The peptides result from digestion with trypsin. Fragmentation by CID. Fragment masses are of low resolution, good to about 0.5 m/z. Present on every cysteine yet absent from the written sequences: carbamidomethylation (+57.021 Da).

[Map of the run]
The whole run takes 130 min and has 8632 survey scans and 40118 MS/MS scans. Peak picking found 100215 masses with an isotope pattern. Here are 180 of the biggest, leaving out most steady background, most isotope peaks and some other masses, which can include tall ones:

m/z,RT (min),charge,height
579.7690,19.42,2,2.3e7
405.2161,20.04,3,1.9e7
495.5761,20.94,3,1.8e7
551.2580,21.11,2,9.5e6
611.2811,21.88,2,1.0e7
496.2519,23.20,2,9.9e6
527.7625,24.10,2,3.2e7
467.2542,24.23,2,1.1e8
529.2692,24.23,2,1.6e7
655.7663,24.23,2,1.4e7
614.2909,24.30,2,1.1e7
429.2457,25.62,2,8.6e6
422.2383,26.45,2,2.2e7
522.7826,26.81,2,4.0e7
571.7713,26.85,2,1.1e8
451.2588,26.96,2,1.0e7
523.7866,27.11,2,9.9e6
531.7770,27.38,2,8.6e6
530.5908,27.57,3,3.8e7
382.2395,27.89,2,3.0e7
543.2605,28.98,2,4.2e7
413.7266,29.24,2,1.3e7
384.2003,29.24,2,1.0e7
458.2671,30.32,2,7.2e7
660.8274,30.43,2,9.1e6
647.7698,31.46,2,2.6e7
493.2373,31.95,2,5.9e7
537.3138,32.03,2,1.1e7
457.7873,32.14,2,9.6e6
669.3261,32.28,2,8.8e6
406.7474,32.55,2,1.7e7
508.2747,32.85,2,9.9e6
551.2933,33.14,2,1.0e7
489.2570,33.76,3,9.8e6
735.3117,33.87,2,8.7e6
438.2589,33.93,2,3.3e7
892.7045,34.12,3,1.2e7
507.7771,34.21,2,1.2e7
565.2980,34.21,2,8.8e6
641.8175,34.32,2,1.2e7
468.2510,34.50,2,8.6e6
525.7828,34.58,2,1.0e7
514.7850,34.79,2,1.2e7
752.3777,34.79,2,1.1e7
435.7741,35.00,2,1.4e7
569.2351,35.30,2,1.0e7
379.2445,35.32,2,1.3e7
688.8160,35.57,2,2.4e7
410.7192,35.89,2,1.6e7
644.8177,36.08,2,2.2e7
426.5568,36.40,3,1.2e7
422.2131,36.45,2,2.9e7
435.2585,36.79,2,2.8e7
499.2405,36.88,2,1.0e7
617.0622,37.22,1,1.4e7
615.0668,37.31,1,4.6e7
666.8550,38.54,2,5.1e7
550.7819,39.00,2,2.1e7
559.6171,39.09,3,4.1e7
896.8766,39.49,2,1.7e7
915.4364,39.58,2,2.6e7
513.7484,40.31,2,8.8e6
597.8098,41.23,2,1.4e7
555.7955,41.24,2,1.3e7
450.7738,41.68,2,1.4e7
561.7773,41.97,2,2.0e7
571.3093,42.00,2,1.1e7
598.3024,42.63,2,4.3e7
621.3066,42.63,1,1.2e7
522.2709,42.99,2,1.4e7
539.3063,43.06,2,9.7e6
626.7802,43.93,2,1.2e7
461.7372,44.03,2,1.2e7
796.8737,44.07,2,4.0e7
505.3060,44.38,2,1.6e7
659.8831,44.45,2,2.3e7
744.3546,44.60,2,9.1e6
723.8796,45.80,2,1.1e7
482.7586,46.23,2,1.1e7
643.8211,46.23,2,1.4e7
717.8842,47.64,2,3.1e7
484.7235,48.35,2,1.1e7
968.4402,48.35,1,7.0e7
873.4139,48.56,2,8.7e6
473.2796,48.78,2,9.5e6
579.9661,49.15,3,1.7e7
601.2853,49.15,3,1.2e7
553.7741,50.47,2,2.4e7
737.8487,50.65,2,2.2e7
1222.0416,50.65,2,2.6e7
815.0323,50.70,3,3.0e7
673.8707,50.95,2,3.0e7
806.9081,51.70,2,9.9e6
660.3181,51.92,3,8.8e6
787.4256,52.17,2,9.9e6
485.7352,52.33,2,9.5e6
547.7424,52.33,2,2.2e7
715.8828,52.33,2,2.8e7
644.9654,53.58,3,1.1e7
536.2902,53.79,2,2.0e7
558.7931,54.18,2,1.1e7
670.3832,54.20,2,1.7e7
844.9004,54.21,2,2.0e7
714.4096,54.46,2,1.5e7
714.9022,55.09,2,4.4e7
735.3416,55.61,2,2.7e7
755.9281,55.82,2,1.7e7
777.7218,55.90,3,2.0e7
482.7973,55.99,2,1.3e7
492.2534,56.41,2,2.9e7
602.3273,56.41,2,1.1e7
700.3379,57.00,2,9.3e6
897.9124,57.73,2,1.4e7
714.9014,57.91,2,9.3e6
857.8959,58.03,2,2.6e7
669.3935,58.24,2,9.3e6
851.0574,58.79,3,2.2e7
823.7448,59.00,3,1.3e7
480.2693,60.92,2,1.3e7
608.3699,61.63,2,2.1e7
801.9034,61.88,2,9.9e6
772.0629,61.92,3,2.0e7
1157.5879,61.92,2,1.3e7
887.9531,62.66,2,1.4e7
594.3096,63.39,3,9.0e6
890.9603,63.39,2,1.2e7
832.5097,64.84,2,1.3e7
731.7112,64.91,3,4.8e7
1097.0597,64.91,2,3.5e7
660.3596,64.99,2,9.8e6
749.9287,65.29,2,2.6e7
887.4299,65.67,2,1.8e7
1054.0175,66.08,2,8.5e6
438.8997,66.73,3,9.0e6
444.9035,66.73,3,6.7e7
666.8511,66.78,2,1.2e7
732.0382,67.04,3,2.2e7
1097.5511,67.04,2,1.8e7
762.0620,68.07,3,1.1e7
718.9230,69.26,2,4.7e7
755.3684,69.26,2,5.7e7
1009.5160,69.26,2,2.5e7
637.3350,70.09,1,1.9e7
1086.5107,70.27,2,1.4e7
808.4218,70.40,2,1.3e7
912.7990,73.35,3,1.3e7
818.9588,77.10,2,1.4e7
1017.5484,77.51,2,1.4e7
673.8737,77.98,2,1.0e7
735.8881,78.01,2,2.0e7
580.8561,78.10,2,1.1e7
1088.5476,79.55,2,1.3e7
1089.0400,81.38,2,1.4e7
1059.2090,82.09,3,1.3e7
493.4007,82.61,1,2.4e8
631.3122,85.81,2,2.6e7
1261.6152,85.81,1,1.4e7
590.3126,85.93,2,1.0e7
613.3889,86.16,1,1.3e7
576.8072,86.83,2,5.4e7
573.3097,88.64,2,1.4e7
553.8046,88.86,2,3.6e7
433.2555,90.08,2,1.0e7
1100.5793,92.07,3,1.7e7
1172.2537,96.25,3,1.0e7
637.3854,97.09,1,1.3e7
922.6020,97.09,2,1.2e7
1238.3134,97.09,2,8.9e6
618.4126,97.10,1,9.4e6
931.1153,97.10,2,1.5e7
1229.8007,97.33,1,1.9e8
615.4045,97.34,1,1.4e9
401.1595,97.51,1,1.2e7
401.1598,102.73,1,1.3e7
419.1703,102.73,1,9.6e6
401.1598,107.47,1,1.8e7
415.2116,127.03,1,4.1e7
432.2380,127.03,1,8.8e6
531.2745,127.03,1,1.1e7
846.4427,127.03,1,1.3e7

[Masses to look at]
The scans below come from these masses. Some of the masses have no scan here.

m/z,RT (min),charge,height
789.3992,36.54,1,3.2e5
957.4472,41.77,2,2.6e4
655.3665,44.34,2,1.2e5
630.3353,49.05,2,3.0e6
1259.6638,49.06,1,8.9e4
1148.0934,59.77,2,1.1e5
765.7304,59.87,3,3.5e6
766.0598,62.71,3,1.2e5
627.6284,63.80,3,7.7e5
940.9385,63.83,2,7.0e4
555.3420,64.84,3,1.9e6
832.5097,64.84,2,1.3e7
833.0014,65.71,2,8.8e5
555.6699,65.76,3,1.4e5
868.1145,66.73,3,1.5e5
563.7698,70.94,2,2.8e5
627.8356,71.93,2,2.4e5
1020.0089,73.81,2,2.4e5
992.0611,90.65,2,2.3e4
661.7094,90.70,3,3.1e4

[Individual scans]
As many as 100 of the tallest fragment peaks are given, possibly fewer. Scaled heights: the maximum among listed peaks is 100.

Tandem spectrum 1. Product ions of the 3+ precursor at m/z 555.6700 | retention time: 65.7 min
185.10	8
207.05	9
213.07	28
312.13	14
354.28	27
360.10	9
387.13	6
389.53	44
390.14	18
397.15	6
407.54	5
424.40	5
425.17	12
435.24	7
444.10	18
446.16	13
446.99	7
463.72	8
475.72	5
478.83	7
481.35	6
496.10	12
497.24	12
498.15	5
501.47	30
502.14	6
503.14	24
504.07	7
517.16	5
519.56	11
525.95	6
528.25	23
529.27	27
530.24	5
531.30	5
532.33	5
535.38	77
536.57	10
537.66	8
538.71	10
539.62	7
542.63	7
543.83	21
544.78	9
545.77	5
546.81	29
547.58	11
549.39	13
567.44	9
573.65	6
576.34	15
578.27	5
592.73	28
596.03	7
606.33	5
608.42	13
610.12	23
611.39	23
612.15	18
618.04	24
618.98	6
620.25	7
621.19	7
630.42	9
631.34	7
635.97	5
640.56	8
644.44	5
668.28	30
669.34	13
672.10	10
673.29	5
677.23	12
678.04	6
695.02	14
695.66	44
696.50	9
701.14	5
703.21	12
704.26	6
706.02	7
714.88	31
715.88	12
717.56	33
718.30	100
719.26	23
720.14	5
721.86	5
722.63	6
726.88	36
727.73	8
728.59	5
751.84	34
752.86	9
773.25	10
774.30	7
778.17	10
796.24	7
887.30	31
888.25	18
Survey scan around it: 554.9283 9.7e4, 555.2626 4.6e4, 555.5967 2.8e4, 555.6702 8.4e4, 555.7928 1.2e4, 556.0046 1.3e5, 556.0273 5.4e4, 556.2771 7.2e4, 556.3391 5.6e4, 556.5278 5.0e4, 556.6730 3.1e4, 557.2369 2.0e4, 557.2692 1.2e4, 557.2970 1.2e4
Fragment assignments: 213.07 b2, 312.13 b3, 389.53 b8^2+, 425.17 b4, 444.10 y8^2+, 496.10 b5, 497.24 b10^2+, 528.25 y10^2+, 610.12 b6, 672.10 y6, 673.29 y6 isotope, 677.23 y13^2+, 703.21 b14^2+, 726.88 y14^2+, 773.25 y7, 778.17 b8, 887.30 y8, 888.25 y8 isotope
Sequences that fit:
1. VLVIANPANTN(+0.98)ALILK (confidence 0.90)

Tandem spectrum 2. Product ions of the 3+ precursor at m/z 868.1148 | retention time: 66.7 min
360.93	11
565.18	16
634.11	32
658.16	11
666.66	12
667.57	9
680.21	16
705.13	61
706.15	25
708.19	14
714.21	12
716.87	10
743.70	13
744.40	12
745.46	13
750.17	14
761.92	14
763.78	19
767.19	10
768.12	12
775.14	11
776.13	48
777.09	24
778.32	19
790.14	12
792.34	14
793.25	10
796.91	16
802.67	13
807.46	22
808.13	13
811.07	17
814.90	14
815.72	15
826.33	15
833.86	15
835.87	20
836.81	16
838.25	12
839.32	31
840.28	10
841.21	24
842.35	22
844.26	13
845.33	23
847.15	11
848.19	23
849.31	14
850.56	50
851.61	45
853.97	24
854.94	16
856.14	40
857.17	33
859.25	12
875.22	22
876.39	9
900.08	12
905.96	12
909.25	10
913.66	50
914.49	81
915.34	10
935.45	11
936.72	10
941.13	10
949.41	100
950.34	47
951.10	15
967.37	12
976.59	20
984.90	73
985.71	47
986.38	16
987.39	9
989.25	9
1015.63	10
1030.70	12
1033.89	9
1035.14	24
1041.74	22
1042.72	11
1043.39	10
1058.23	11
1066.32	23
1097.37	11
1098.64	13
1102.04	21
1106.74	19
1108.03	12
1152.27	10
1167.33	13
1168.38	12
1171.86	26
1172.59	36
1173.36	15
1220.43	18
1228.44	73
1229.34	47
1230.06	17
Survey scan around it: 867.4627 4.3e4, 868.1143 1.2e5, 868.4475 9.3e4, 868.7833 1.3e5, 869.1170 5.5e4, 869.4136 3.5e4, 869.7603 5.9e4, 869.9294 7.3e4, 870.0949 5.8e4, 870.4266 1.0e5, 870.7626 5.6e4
Fragment assignments: 634.11 y5, 705.13 y6, 706.15 y6 isotope, 776.13 y7, 777.09 y7 isotope, 875.22 y8, 876.39 y8 isotope, 913.66 b19^2+, 949.41 b20^2+, 984.90 b21^2+, 1171.86 b24^2+, 1228.44 b25^2+
Sequences that fit:
1. VVPNAGHSANEPGIAAELVAANEMLK (confidence 0.99)

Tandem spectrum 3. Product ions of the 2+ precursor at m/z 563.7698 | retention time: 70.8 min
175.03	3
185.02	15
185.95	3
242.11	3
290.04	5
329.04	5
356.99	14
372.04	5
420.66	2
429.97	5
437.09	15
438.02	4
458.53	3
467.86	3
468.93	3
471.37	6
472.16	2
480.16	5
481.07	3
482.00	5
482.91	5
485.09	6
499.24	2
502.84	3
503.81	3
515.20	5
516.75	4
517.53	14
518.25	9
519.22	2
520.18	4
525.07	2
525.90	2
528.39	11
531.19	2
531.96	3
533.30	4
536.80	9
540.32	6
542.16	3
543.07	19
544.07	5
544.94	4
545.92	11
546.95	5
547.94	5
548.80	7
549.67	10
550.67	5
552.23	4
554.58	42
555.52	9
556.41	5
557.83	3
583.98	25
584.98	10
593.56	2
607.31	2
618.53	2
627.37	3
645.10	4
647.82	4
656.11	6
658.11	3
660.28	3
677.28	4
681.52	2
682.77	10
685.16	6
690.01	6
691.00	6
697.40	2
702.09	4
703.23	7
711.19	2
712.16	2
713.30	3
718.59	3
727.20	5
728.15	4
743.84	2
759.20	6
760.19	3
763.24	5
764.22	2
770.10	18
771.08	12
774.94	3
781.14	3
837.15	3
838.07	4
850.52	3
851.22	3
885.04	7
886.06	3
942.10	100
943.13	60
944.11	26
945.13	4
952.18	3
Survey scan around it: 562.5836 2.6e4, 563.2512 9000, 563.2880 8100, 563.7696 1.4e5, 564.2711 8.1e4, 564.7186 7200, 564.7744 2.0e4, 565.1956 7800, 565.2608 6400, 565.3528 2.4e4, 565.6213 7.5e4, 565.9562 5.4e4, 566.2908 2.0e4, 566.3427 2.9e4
Fragment assignments: 175.03 y1, 185.02 b2, 290.04 y2, 356.99 b4, 437.09 y3, 438.02 y3 isotope, 525.07 b5-H2O, 528.39 y8^2+, 543.07 b5, 544.07 b5 isotope, 554.58 parent-H2O^2+, 583.98 y4, 584.98 y4 isotope, 690.01 b6, 770.10 y5, 837.15 b7, 942.10 y7, 943.13 y7 isotope, 952.18 b8
Sequences that fit:
1. AIGDWFFDR (confidence 0.99)

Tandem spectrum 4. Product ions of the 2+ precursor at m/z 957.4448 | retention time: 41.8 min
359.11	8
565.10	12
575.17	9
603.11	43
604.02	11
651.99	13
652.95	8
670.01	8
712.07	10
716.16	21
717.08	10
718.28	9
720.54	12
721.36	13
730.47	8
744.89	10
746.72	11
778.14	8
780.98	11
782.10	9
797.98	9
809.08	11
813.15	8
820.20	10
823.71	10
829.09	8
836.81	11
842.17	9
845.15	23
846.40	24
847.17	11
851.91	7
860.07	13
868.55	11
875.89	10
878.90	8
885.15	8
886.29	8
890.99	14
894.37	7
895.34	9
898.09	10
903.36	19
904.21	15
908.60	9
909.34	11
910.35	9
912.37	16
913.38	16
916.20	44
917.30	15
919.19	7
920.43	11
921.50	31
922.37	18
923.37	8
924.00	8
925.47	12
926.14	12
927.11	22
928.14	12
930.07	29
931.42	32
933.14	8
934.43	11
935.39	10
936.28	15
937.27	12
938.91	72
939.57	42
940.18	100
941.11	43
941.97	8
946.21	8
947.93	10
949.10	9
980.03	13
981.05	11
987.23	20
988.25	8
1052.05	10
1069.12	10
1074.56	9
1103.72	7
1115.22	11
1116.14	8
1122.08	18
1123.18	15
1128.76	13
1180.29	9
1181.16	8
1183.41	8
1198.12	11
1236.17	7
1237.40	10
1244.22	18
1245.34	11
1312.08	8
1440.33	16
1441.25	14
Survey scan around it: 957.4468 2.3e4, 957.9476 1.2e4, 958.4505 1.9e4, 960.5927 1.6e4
Fragment assignments: 359.11 b3, 603.11 y5, 604.02 y5 isotope, 651.99 b6-H2O, 670.01 b6, 716.16 y6, 717.08 y6 isotope, 778.14 y14^2+, 845.15 y7, 916.20 y8, 917.30 y8 isotope, 927.11 b8, 928.14 b8 isotope, 987.23 y9, 988.25 y9 isotope, 1115.22 y10, 1116.14 y10 isotope, 1180.29 b11-H2O, 1181.16 b11-H2O isotope, 1244.22 y11, 1245.34 y11 isotope, 1440.33 y13, 1441.25 y13 isotope
Sequences that fit:
1. EQTDPVEQAAEINQADR (confidence 0.99)

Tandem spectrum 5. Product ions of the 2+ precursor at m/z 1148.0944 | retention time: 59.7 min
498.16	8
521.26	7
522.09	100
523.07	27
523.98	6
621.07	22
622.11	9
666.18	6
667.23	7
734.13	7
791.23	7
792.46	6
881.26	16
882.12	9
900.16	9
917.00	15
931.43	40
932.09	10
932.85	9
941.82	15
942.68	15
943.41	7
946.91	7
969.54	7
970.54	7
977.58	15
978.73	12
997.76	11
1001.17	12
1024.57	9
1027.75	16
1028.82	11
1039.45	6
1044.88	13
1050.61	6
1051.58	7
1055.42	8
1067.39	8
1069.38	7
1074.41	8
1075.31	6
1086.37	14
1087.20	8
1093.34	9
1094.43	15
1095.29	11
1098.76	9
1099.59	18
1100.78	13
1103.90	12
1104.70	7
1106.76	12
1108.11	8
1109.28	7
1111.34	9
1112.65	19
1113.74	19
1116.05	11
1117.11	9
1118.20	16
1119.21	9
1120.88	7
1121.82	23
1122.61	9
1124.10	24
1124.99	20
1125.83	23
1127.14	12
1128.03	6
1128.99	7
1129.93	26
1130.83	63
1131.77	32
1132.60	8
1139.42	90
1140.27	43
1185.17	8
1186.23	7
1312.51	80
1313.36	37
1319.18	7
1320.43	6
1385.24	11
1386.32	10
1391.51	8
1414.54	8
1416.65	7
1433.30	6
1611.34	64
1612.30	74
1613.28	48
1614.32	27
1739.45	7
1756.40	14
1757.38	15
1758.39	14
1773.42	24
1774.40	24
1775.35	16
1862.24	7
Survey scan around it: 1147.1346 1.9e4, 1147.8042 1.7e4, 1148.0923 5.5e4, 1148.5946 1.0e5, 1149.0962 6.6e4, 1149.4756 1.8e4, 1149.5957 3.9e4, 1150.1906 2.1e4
Fragment assignments: 522.09 y4, 523.07 y4 isotope, 621.07 y5, 622.11 y5 isotope, 666.18 b7-H2O, 667.23 b7-NH3, 734.13 y6, 881.26 y7, 882.12 y7 isotope, 1067.39 y9, 1414.54 b14, 1611.34 y14
Sequences that fit:
1. QLVASGKPENFGGEFLVPSYR (confidence 0.99)

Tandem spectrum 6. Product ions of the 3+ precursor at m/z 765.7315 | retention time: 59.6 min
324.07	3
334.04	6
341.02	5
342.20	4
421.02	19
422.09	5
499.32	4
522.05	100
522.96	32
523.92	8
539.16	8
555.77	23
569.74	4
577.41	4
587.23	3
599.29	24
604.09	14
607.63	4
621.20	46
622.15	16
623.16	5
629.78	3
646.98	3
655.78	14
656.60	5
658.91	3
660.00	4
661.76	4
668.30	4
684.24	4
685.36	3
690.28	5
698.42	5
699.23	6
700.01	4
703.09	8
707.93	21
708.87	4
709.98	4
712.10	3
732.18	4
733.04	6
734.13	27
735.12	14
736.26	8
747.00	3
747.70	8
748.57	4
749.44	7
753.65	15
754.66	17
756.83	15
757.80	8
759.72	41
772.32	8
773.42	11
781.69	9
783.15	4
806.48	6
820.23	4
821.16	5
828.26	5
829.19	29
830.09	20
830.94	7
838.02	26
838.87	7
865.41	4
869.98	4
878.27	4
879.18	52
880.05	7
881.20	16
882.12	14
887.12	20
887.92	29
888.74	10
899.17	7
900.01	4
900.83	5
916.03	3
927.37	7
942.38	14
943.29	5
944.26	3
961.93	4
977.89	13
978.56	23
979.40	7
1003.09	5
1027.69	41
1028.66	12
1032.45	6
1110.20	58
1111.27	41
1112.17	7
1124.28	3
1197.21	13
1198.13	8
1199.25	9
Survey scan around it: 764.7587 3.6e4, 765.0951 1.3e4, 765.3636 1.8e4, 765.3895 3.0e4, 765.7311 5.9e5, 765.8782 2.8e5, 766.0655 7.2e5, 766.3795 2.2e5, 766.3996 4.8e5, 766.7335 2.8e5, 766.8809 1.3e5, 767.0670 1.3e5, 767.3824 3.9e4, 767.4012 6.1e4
The same neutral mass as scan 5, at another charge and at about the same time. Recurring here: scan 5's y4, y5, y6 and y7.
Fragment assignments: 341.02 b3, 522.05 y4, 522.96 y4 isotope, 604.09 y5-NH3, 621.20 y5, 622.15 y5 isotope, 684.24 b7, 707.93 b14^2+, 734.13 y6, 735.12 y6 isotope, 759.72 parent-H2O^3+, 781.69 b15^2+, 838.02 b16^2+, 881.20 y7, 887.12 b17^2+, 942.38 y17^2+, 977.89 y18^2+, 1027.69 y19^2+, 1124.28 y10
Sequences that fit:
1. QLVASGKPENFGGEFLVPSYR (confidence 0.99)

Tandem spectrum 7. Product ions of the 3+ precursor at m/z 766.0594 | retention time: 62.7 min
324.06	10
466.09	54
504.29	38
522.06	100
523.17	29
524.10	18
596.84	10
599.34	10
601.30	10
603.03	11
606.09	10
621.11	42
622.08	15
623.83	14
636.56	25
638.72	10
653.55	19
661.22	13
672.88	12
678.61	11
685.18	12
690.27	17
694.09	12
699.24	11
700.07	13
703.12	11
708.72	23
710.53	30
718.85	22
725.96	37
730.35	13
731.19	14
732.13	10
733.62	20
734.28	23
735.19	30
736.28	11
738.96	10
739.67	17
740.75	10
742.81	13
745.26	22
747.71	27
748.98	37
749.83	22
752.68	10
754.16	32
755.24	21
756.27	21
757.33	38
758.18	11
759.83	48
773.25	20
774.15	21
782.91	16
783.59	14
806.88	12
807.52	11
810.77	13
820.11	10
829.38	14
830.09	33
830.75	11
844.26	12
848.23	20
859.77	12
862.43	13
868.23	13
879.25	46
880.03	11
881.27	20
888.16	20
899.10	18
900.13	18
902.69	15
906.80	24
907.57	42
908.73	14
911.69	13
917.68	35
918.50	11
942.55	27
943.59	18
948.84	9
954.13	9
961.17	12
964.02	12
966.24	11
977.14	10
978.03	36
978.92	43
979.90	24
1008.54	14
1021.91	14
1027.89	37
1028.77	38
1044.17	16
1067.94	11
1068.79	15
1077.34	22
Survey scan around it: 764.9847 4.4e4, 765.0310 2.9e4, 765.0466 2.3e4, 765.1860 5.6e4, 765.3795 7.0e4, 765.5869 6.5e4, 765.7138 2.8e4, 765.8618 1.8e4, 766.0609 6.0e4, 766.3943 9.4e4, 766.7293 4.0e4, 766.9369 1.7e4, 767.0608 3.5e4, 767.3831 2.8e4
Against scan 5, this peptide measures about 0.98 Da heavier. The peaks in common include that scan's y4, y5 and y6.
Fragment assignments: 504.29 b10-H2O^2+ or y4-H2O, 522.06 y4, 523.17 y4 isotope, 621.11 y5, 622.08 y5 isotope, 636.56 y11^2+, 734.28 y6, 888.16 b17^2+, 899.10 y16^2+, 942.55 y17^2+, 978.03 y18^2+, 1027.89 y19^2+
Sequences that fit:
1. Q(+0.98)LVASGKPENFGGEFLVPSYR (confidence 0.80)
2. QLVASGKPEN(+0.98)FGGEFLVPSYR (confidence 0.10)

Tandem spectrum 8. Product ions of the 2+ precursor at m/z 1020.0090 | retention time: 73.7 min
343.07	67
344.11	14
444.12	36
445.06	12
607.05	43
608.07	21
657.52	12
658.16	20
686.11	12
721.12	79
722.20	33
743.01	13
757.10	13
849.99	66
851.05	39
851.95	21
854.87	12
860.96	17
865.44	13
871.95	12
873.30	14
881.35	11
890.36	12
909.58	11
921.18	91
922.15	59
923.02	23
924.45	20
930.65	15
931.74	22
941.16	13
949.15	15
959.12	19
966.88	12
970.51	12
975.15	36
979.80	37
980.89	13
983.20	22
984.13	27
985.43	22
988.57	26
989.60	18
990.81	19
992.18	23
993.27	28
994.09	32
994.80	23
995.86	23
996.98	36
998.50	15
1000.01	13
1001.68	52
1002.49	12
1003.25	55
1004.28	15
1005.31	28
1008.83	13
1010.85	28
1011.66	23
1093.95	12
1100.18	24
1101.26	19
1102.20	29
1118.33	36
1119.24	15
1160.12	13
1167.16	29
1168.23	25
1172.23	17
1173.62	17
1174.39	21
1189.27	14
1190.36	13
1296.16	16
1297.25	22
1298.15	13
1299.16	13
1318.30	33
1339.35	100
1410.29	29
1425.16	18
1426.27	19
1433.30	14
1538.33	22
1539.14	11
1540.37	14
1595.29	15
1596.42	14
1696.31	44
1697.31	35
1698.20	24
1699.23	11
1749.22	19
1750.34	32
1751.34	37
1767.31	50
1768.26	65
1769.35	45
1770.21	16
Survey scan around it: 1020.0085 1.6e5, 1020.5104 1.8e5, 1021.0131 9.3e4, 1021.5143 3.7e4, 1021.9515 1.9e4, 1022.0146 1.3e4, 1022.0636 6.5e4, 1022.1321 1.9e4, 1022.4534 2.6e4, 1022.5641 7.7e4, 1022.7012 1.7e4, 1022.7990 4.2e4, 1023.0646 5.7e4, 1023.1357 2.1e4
Fragment assignments: 343.07 y3, 444.12 y4, 445.06 y4 isotope, 607.05 y5, 608.07 y5 isotope, 721.12 y6, 722.20 y6 isotope, 743.01 b7, 849.99 y7, 851.05 y7 isotope, 921.18 y8, 922.15 y8 isotope, 1010.85 parent-H2O^2+, 1118.33 b10, 1119.24 b10 isotope, 1167.16 y10, 1168.23 y10 isotope, 1189.27 b11, 1190.36 b11 isotope, 1318.30 b12
Sequences that fit:
1. LNSSVLEEFVAENYTAPR (confidence 0.95)

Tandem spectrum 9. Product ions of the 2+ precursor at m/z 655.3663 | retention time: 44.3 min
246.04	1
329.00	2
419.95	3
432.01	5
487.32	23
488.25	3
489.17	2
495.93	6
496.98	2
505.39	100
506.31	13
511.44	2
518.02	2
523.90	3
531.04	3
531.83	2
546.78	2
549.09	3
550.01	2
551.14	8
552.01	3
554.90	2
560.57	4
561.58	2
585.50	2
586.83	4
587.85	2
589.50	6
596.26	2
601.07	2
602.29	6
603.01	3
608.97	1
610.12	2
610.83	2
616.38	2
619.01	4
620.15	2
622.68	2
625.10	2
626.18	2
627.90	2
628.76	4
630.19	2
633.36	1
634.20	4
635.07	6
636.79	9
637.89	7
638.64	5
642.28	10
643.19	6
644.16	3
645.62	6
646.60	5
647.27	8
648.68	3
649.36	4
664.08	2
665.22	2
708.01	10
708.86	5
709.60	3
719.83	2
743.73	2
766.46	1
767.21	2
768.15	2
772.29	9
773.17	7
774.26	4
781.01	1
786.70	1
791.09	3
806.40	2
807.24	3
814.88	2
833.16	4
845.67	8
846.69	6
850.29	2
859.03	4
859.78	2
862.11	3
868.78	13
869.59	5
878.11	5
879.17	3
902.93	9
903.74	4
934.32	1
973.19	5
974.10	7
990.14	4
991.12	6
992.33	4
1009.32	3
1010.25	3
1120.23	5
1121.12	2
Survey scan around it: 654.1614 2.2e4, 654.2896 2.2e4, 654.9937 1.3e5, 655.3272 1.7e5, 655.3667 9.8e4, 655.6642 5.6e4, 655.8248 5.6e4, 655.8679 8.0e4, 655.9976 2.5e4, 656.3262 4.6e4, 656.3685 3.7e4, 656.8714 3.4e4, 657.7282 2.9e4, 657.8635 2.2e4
Fragment assignments: none
Sequences that fit: no reliable match

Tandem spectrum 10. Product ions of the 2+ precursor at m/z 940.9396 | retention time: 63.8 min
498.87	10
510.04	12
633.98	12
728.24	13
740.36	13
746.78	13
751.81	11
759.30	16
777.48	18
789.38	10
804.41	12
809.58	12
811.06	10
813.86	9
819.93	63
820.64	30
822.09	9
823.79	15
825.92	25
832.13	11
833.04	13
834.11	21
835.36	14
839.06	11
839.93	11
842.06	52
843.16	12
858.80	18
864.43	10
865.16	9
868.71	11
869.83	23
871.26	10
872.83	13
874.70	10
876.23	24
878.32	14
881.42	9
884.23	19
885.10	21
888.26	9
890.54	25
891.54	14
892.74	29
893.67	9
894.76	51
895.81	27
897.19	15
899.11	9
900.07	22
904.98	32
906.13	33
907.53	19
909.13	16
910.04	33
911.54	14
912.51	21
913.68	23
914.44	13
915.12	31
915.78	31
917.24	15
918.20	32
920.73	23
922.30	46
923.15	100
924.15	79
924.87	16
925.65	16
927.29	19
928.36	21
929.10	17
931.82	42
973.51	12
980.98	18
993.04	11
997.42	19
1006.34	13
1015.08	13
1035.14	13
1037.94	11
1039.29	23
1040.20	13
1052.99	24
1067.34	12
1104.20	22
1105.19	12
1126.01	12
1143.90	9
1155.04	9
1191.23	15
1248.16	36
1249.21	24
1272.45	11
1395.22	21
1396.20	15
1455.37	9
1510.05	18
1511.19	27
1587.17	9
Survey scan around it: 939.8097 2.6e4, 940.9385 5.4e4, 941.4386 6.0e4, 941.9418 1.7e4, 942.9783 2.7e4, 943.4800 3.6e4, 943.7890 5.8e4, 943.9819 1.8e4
Fragment assignments: 510.04 y4, 728.24 y6, 819.93 y14^2+, 842.06 y7, 843.16 y7 isotope, 906.13 b8-H2O, 931.82 parent-H2O^2+, 1039.29 b9, 1040.20 b9 isotope, 1104.20 y9, 1105.19 y9 isotope, 1191.23 y10, 1248.16 y11, 1249.21 y11 isotope, 1395.22 y12, 1396.20 y12 isotope
Sequences that fit:
1. IEKDFGSFDNFASEFK (confidence 0.99)

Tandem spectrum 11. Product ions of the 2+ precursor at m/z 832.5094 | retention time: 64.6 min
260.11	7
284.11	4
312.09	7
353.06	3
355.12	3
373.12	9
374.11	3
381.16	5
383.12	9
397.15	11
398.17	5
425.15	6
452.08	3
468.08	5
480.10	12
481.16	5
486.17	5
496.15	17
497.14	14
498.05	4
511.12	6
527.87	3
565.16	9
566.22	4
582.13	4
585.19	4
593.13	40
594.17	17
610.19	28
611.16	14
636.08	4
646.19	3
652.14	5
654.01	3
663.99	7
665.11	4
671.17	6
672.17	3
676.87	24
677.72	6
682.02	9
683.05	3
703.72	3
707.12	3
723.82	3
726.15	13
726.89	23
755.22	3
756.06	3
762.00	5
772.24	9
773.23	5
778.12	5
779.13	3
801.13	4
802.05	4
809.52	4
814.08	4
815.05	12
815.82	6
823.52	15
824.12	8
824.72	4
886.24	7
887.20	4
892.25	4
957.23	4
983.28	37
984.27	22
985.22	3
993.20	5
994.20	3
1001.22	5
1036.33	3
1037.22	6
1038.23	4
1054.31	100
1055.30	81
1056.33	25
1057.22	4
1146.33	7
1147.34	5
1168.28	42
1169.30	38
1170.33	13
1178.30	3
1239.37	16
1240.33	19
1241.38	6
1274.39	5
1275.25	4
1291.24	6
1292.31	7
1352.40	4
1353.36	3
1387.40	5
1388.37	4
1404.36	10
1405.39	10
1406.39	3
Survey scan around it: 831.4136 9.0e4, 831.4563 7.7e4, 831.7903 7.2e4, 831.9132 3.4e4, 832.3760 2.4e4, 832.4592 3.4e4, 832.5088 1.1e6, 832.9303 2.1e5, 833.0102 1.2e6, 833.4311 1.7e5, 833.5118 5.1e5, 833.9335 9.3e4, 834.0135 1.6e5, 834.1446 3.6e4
Compared with scan 1, this peptide measures about 0.98 Da lighter. Recurring here: scan 1's b3, b4, b5, b6, b8 and y13^2+.
Fragment assignments: 260.11 y2, 312.09 b3, 373.12 y3, 374.11 y3 isotope, 397.15 a4, 425.15 b4, 486.17 y4, 496.15 b5, 582.13 a6, 593.13 b6-NH3, 594.17 b6-NH3 isotope, 610.19 b6, 611.16 b6 isotope, 671.17 y6, 672.17 y6 isotope, 676.87 y13^2+, 707.12 b7, 726.15 y14^2+, 755.22 y7-NH3, 772.24 y7, 773.23 y7 isotope, 778.12 b8, 823.52 parent-H2O^2+, 886.24 y8, 887.20 y8 isotope, 892.25 b9, 957.23 y9, 993.20 b10, 994.20 b10 isotope, 1036.33 y10-H2O, 1054.31 y10, 1055.30 y10 isotope, 1168.28 y11, 1169.30 y11 isotope, 1178.30 b12, 1239.37 y12, 1274.39 b13-NH3, 1275.25 b13-NH3 isotope, 1352.40 y13, 1353.36 y13 isotope, 1404.36 b14, 1405.39 b14 isotope
Sequences that fit:
1. VLVIANPANTNALILK (confidence 0.99)

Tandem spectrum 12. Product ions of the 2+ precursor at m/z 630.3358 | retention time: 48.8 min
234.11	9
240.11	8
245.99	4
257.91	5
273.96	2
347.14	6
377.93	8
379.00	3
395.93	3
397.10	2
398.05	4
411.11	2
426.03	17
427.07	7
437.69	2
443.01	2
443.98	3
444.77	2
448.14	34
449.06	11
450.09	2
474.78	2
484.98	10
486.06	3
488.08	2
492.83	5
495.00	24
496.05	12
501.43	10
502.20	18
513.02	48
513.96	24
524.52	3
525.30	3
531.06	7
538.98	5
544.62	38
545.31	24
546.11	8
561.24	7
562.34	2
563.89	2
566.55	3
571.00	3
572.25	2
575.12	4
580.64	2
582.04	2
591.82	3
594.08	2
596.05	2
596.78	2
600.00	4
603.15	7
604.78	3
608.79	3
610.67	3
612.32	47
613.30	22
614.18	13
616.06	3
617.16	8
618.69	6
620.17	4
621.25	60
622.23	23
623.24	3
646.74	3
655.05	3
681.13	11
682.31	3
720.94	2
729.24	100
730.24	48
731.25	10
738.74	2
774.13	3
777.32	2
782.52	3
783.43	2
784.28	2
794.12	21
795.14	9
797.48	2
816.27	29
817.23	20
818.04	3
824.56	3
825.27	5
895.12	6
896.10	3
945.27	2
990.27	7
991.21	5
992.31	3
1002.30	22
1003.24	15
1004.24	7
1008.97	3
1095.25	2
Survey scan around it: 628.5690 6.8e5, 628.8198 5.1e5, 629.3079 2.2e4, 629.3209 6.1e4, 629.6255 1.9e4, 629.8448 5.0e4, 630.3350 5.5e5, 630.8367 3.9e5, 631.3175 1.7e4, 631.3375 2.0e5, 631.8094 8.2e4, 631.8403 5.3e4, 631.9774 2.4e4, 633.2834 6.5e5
Fragment assignments: 234.11 y2, 257.91 b2, 347.14 y3, 426.03 b3-H2O, 443.98 b3, 448.14 y4, 449.06 y4 isotope, 513.02 b4-H2O, 531.06 b4, 561.24 y5, 562.34 y5 isotope, 621.25 parent-H2O^2+, 681.13 b6-H2O, 682.31 b6-H2O isotope, 729.24 y7, 730.24 y7 isotope, 794.12 b7-H2O, 795.14 b7-H2O isotope, 816.27 y8, 1002.30 y9, 1003.24 y9 isotope
Sequences that fit:
1. EQWSPALTISK (confidence 0.85)

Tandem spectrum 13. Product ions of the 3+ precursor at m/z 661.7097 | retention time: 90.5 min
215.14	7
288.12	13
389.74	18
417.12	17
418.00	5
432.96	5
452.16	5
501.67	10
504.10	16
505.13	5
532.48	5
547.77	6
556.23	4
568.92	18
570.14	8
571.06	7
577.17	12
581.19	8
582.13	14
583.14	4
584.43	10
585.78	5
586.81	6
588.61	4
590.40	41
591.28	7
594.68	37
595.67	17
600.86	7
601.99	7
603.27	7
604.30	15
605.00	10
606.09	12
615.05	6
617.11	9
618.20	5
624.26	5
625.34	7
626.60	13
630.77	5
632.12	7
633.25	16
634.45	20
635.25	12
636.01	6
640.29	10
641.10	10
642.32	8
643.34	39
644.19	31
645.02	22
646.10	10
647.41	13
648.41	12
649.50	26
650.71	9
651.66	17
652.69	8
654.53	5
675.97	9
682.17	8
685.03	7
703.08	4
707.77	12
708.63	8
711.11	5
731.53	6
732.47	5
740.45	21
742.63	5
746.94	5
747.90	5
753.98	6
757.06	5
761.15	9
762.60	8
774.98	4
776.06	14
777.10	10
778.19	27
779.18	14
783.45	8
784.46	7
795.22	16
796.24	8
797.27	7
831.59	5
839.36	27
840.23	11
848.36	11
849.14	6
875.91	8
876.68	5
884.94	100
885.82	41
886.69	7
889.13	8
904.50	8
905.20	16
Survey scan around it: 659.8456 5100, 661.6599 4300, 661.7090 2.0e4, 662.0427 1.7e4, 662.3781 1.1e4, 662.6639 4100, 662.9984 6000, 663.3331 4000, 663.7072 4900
Fragment assignments: 215.14 b2, 288.12 y2, 417.12 y3, 418.00 y3 isotope, 504.10 y4, 505.13 y4 isotope, 594.68 y10^2+, 633.25 y5, 675.97 b13^2+, 682.17 b7, 707.77 y12^2+, 740.45 b14^2+, 761.15 y6, 795.22 b8, 796.24 b8 isotope, 848.36 b16^2+, 884.94 y16^2+, 889.13 y7, 905.20 b17^2+
Sequences that fit:
1. LTPSGLLLSVLQQESEIR (confidence 0.99)

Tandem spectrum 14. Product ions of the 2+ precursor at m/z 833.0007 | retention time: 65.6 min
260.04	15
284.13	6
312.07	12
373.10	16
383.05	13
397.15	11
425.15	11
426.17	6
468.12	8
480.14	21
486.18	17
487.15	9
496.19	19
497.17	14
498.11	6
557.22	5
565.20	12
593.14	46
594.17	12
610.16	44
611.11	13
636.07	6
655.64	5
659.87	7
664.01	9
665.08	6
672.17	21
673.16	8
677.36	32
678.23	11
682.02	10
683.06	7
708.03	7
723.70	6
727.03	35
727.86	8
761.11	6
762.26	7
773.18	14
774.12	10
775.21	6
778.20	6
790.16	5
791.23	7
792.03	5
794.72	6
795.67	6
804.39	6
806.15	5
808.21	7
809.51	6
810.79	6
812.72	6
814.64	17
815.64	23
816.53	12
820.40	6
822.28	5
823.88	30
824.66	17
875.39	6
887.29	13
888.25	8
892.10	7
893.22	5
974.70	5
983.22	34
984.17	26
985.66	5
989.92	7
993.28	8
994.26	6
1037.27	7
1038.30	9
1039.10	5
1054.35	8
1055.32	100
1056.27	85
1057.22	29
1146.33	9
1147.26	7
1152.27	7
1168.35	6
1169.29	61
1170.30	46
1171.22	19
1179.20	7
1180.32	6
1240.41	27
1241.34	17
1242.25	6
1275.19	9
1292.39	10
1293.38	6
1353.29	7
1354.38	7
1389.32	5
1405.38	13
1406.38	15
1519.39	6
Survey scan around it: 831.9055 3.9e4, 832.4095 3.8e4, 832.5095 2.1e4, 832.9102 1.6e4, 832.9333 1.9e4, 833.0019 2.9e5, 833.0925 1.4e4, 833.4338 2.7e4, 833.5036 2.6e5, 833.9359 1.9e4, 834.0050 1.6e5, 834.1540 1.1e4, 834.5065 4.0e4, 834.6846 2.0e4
The same neutral mass as scan 1, in a different charge state and at about the same time. Recurring here: scan 1's b5, b6, b8, y6, y7, y8, y13^2+ and y14^2+.
Fragment assignments: 260.04 y2, 284.13 a3, 312.07 b3, 373.10 y3, 397.15 a4, 425.15 b4, 486.18 y4, 496.19 b5, 557.22 y5, 593.14 b6-NH3, 594.17 b6-NH3 isotope, 610.16 b6, 611.11 b6 isotope, 672.17 y6, 673.16 y6 isotope, 677.36 y13^2+, 727.03 y14^2+, 761.11 b8-NH3, 773.18 y7, 778.20 b8, 823.88 parent-H2O^2+, 875.39 b9-NH3, 887.29 y8, 888.25 y8 isotope, 993.28 b10, 994.26 b10 isotope, 1037.27 y10-H2O, 1038.30 y10-NH3, 1055.32 y10, 1056.27 y10 isotope, 1169.29 y11, 1170.30 y11 isotope, 1240.41 y12, 1241.34 y12 isotope, 1292.39 b13, 1293.38 b13 isotope, 1405.38 b14
Sequences that fit:
1. VLVIANPANTN(+0.98)ALILK (confidence 0.95)

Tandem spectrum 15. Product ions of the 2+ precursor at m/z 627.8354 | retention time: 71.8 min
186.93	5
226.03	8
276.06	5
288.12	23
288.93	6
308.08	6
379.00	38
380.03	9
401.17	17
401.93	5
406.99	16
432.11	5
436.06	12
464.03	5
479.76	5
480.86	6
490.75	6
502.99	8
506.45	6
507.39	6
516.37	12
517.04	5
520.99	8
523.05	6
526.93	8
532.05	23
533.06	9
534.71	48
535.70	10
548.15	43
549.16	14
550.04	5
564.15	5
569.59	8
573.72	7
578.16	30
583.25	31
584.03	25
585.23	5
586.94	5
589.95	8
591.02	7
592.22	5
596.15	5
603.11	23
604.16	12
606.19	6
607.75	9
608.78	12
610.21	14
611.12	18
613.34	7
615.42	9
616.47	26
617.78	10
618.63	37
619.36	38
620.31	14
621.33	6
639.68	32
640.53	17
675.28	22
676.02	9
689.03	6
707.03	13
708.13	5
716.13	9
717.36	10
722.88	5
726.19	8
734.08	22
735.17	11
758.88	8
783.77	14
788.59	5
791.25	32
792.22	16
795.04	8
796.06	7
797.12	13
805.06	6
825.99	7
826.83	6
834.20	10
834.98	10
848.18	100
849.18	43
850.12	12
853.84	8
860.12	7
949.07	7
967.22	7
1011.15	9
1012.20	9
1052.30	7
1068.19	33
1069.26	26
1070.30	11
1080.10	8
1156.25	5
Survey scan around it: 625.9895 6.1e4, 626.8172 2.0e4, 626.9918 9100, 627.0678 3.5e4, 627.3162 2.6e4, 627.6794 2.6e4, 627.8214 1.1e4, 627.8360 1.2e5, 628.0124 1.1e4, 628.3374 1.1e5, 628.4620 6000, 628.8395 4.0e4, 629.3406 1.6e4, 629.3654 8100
Fragment assignments: 186.93 b2, 226.03 b3-H2O, 288.12 y2, 379.00 a4, 401.17 y3, 406.99 b4, 464.03 b5, 502.99 b6-H2O, 520.99 b6, 534.71 y9^2+, 548.15 y4, 549.16 y4 isotope, 578.16 y10^2+, 618.63 parent-H2O^2+, 689.03 b7-H2O, 707.03 b7, 708.13 b7 isotope, 734.08 y5, 735.17 y5 isotope, 791.25 y6, 792.22 y6 isotope, 848.18 y7, 849.18 y7 isotope, 967.22 b9, 1011.15 y8, 1068.19 y9, 1069.26 y9 isotope
Sequences that fit:
1. VSGYGGWFLLR (confidence 0.99)

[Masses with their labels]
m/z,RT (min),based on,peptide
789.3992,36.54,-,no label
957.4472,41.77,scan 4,EQTDPVEQAAEINQADR
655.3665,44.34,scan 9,no label
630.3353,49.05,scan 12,EQWSPALTISK
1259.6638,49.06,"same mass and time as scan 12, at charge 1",EQWSPALTISK
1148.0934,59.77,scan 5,QLVASGKPENFGGEFLVPSYR
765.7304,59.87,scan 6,QLVASGKPENFGGEFLVPSYR
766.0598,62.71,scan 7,Q(+0.98)LVASGKPENFGGEFLVPSYR (site uncertain)
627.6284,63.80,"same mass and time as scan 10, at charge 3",IEKDFGSFDNFASEFK
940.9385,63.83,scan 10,IEKDFGSFDNFASEFK
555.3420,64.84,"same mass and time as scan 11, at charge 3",VLVIANPANTNALILK
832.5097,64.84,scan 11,VLVIANPANTNALILK
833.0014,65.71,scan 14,VLVIANPANTN(+0.98)ALILK
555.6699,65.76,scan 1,VLVIANPANTN(+0.98)ALILK
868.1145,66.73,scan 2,VVPNAGHSANEPGIAAELVAANEMLK
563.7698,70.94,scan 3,AIGDWFFDR
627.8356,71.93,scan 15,VSGYGGWFLLR
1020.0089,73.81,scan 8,LNSSVLEEFVAENYTAPR
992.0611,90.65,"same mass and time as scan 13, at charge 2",LTPSGLLLSVLQQESEIR
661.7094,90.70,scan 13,LTPSGLLLSVLQQESEIR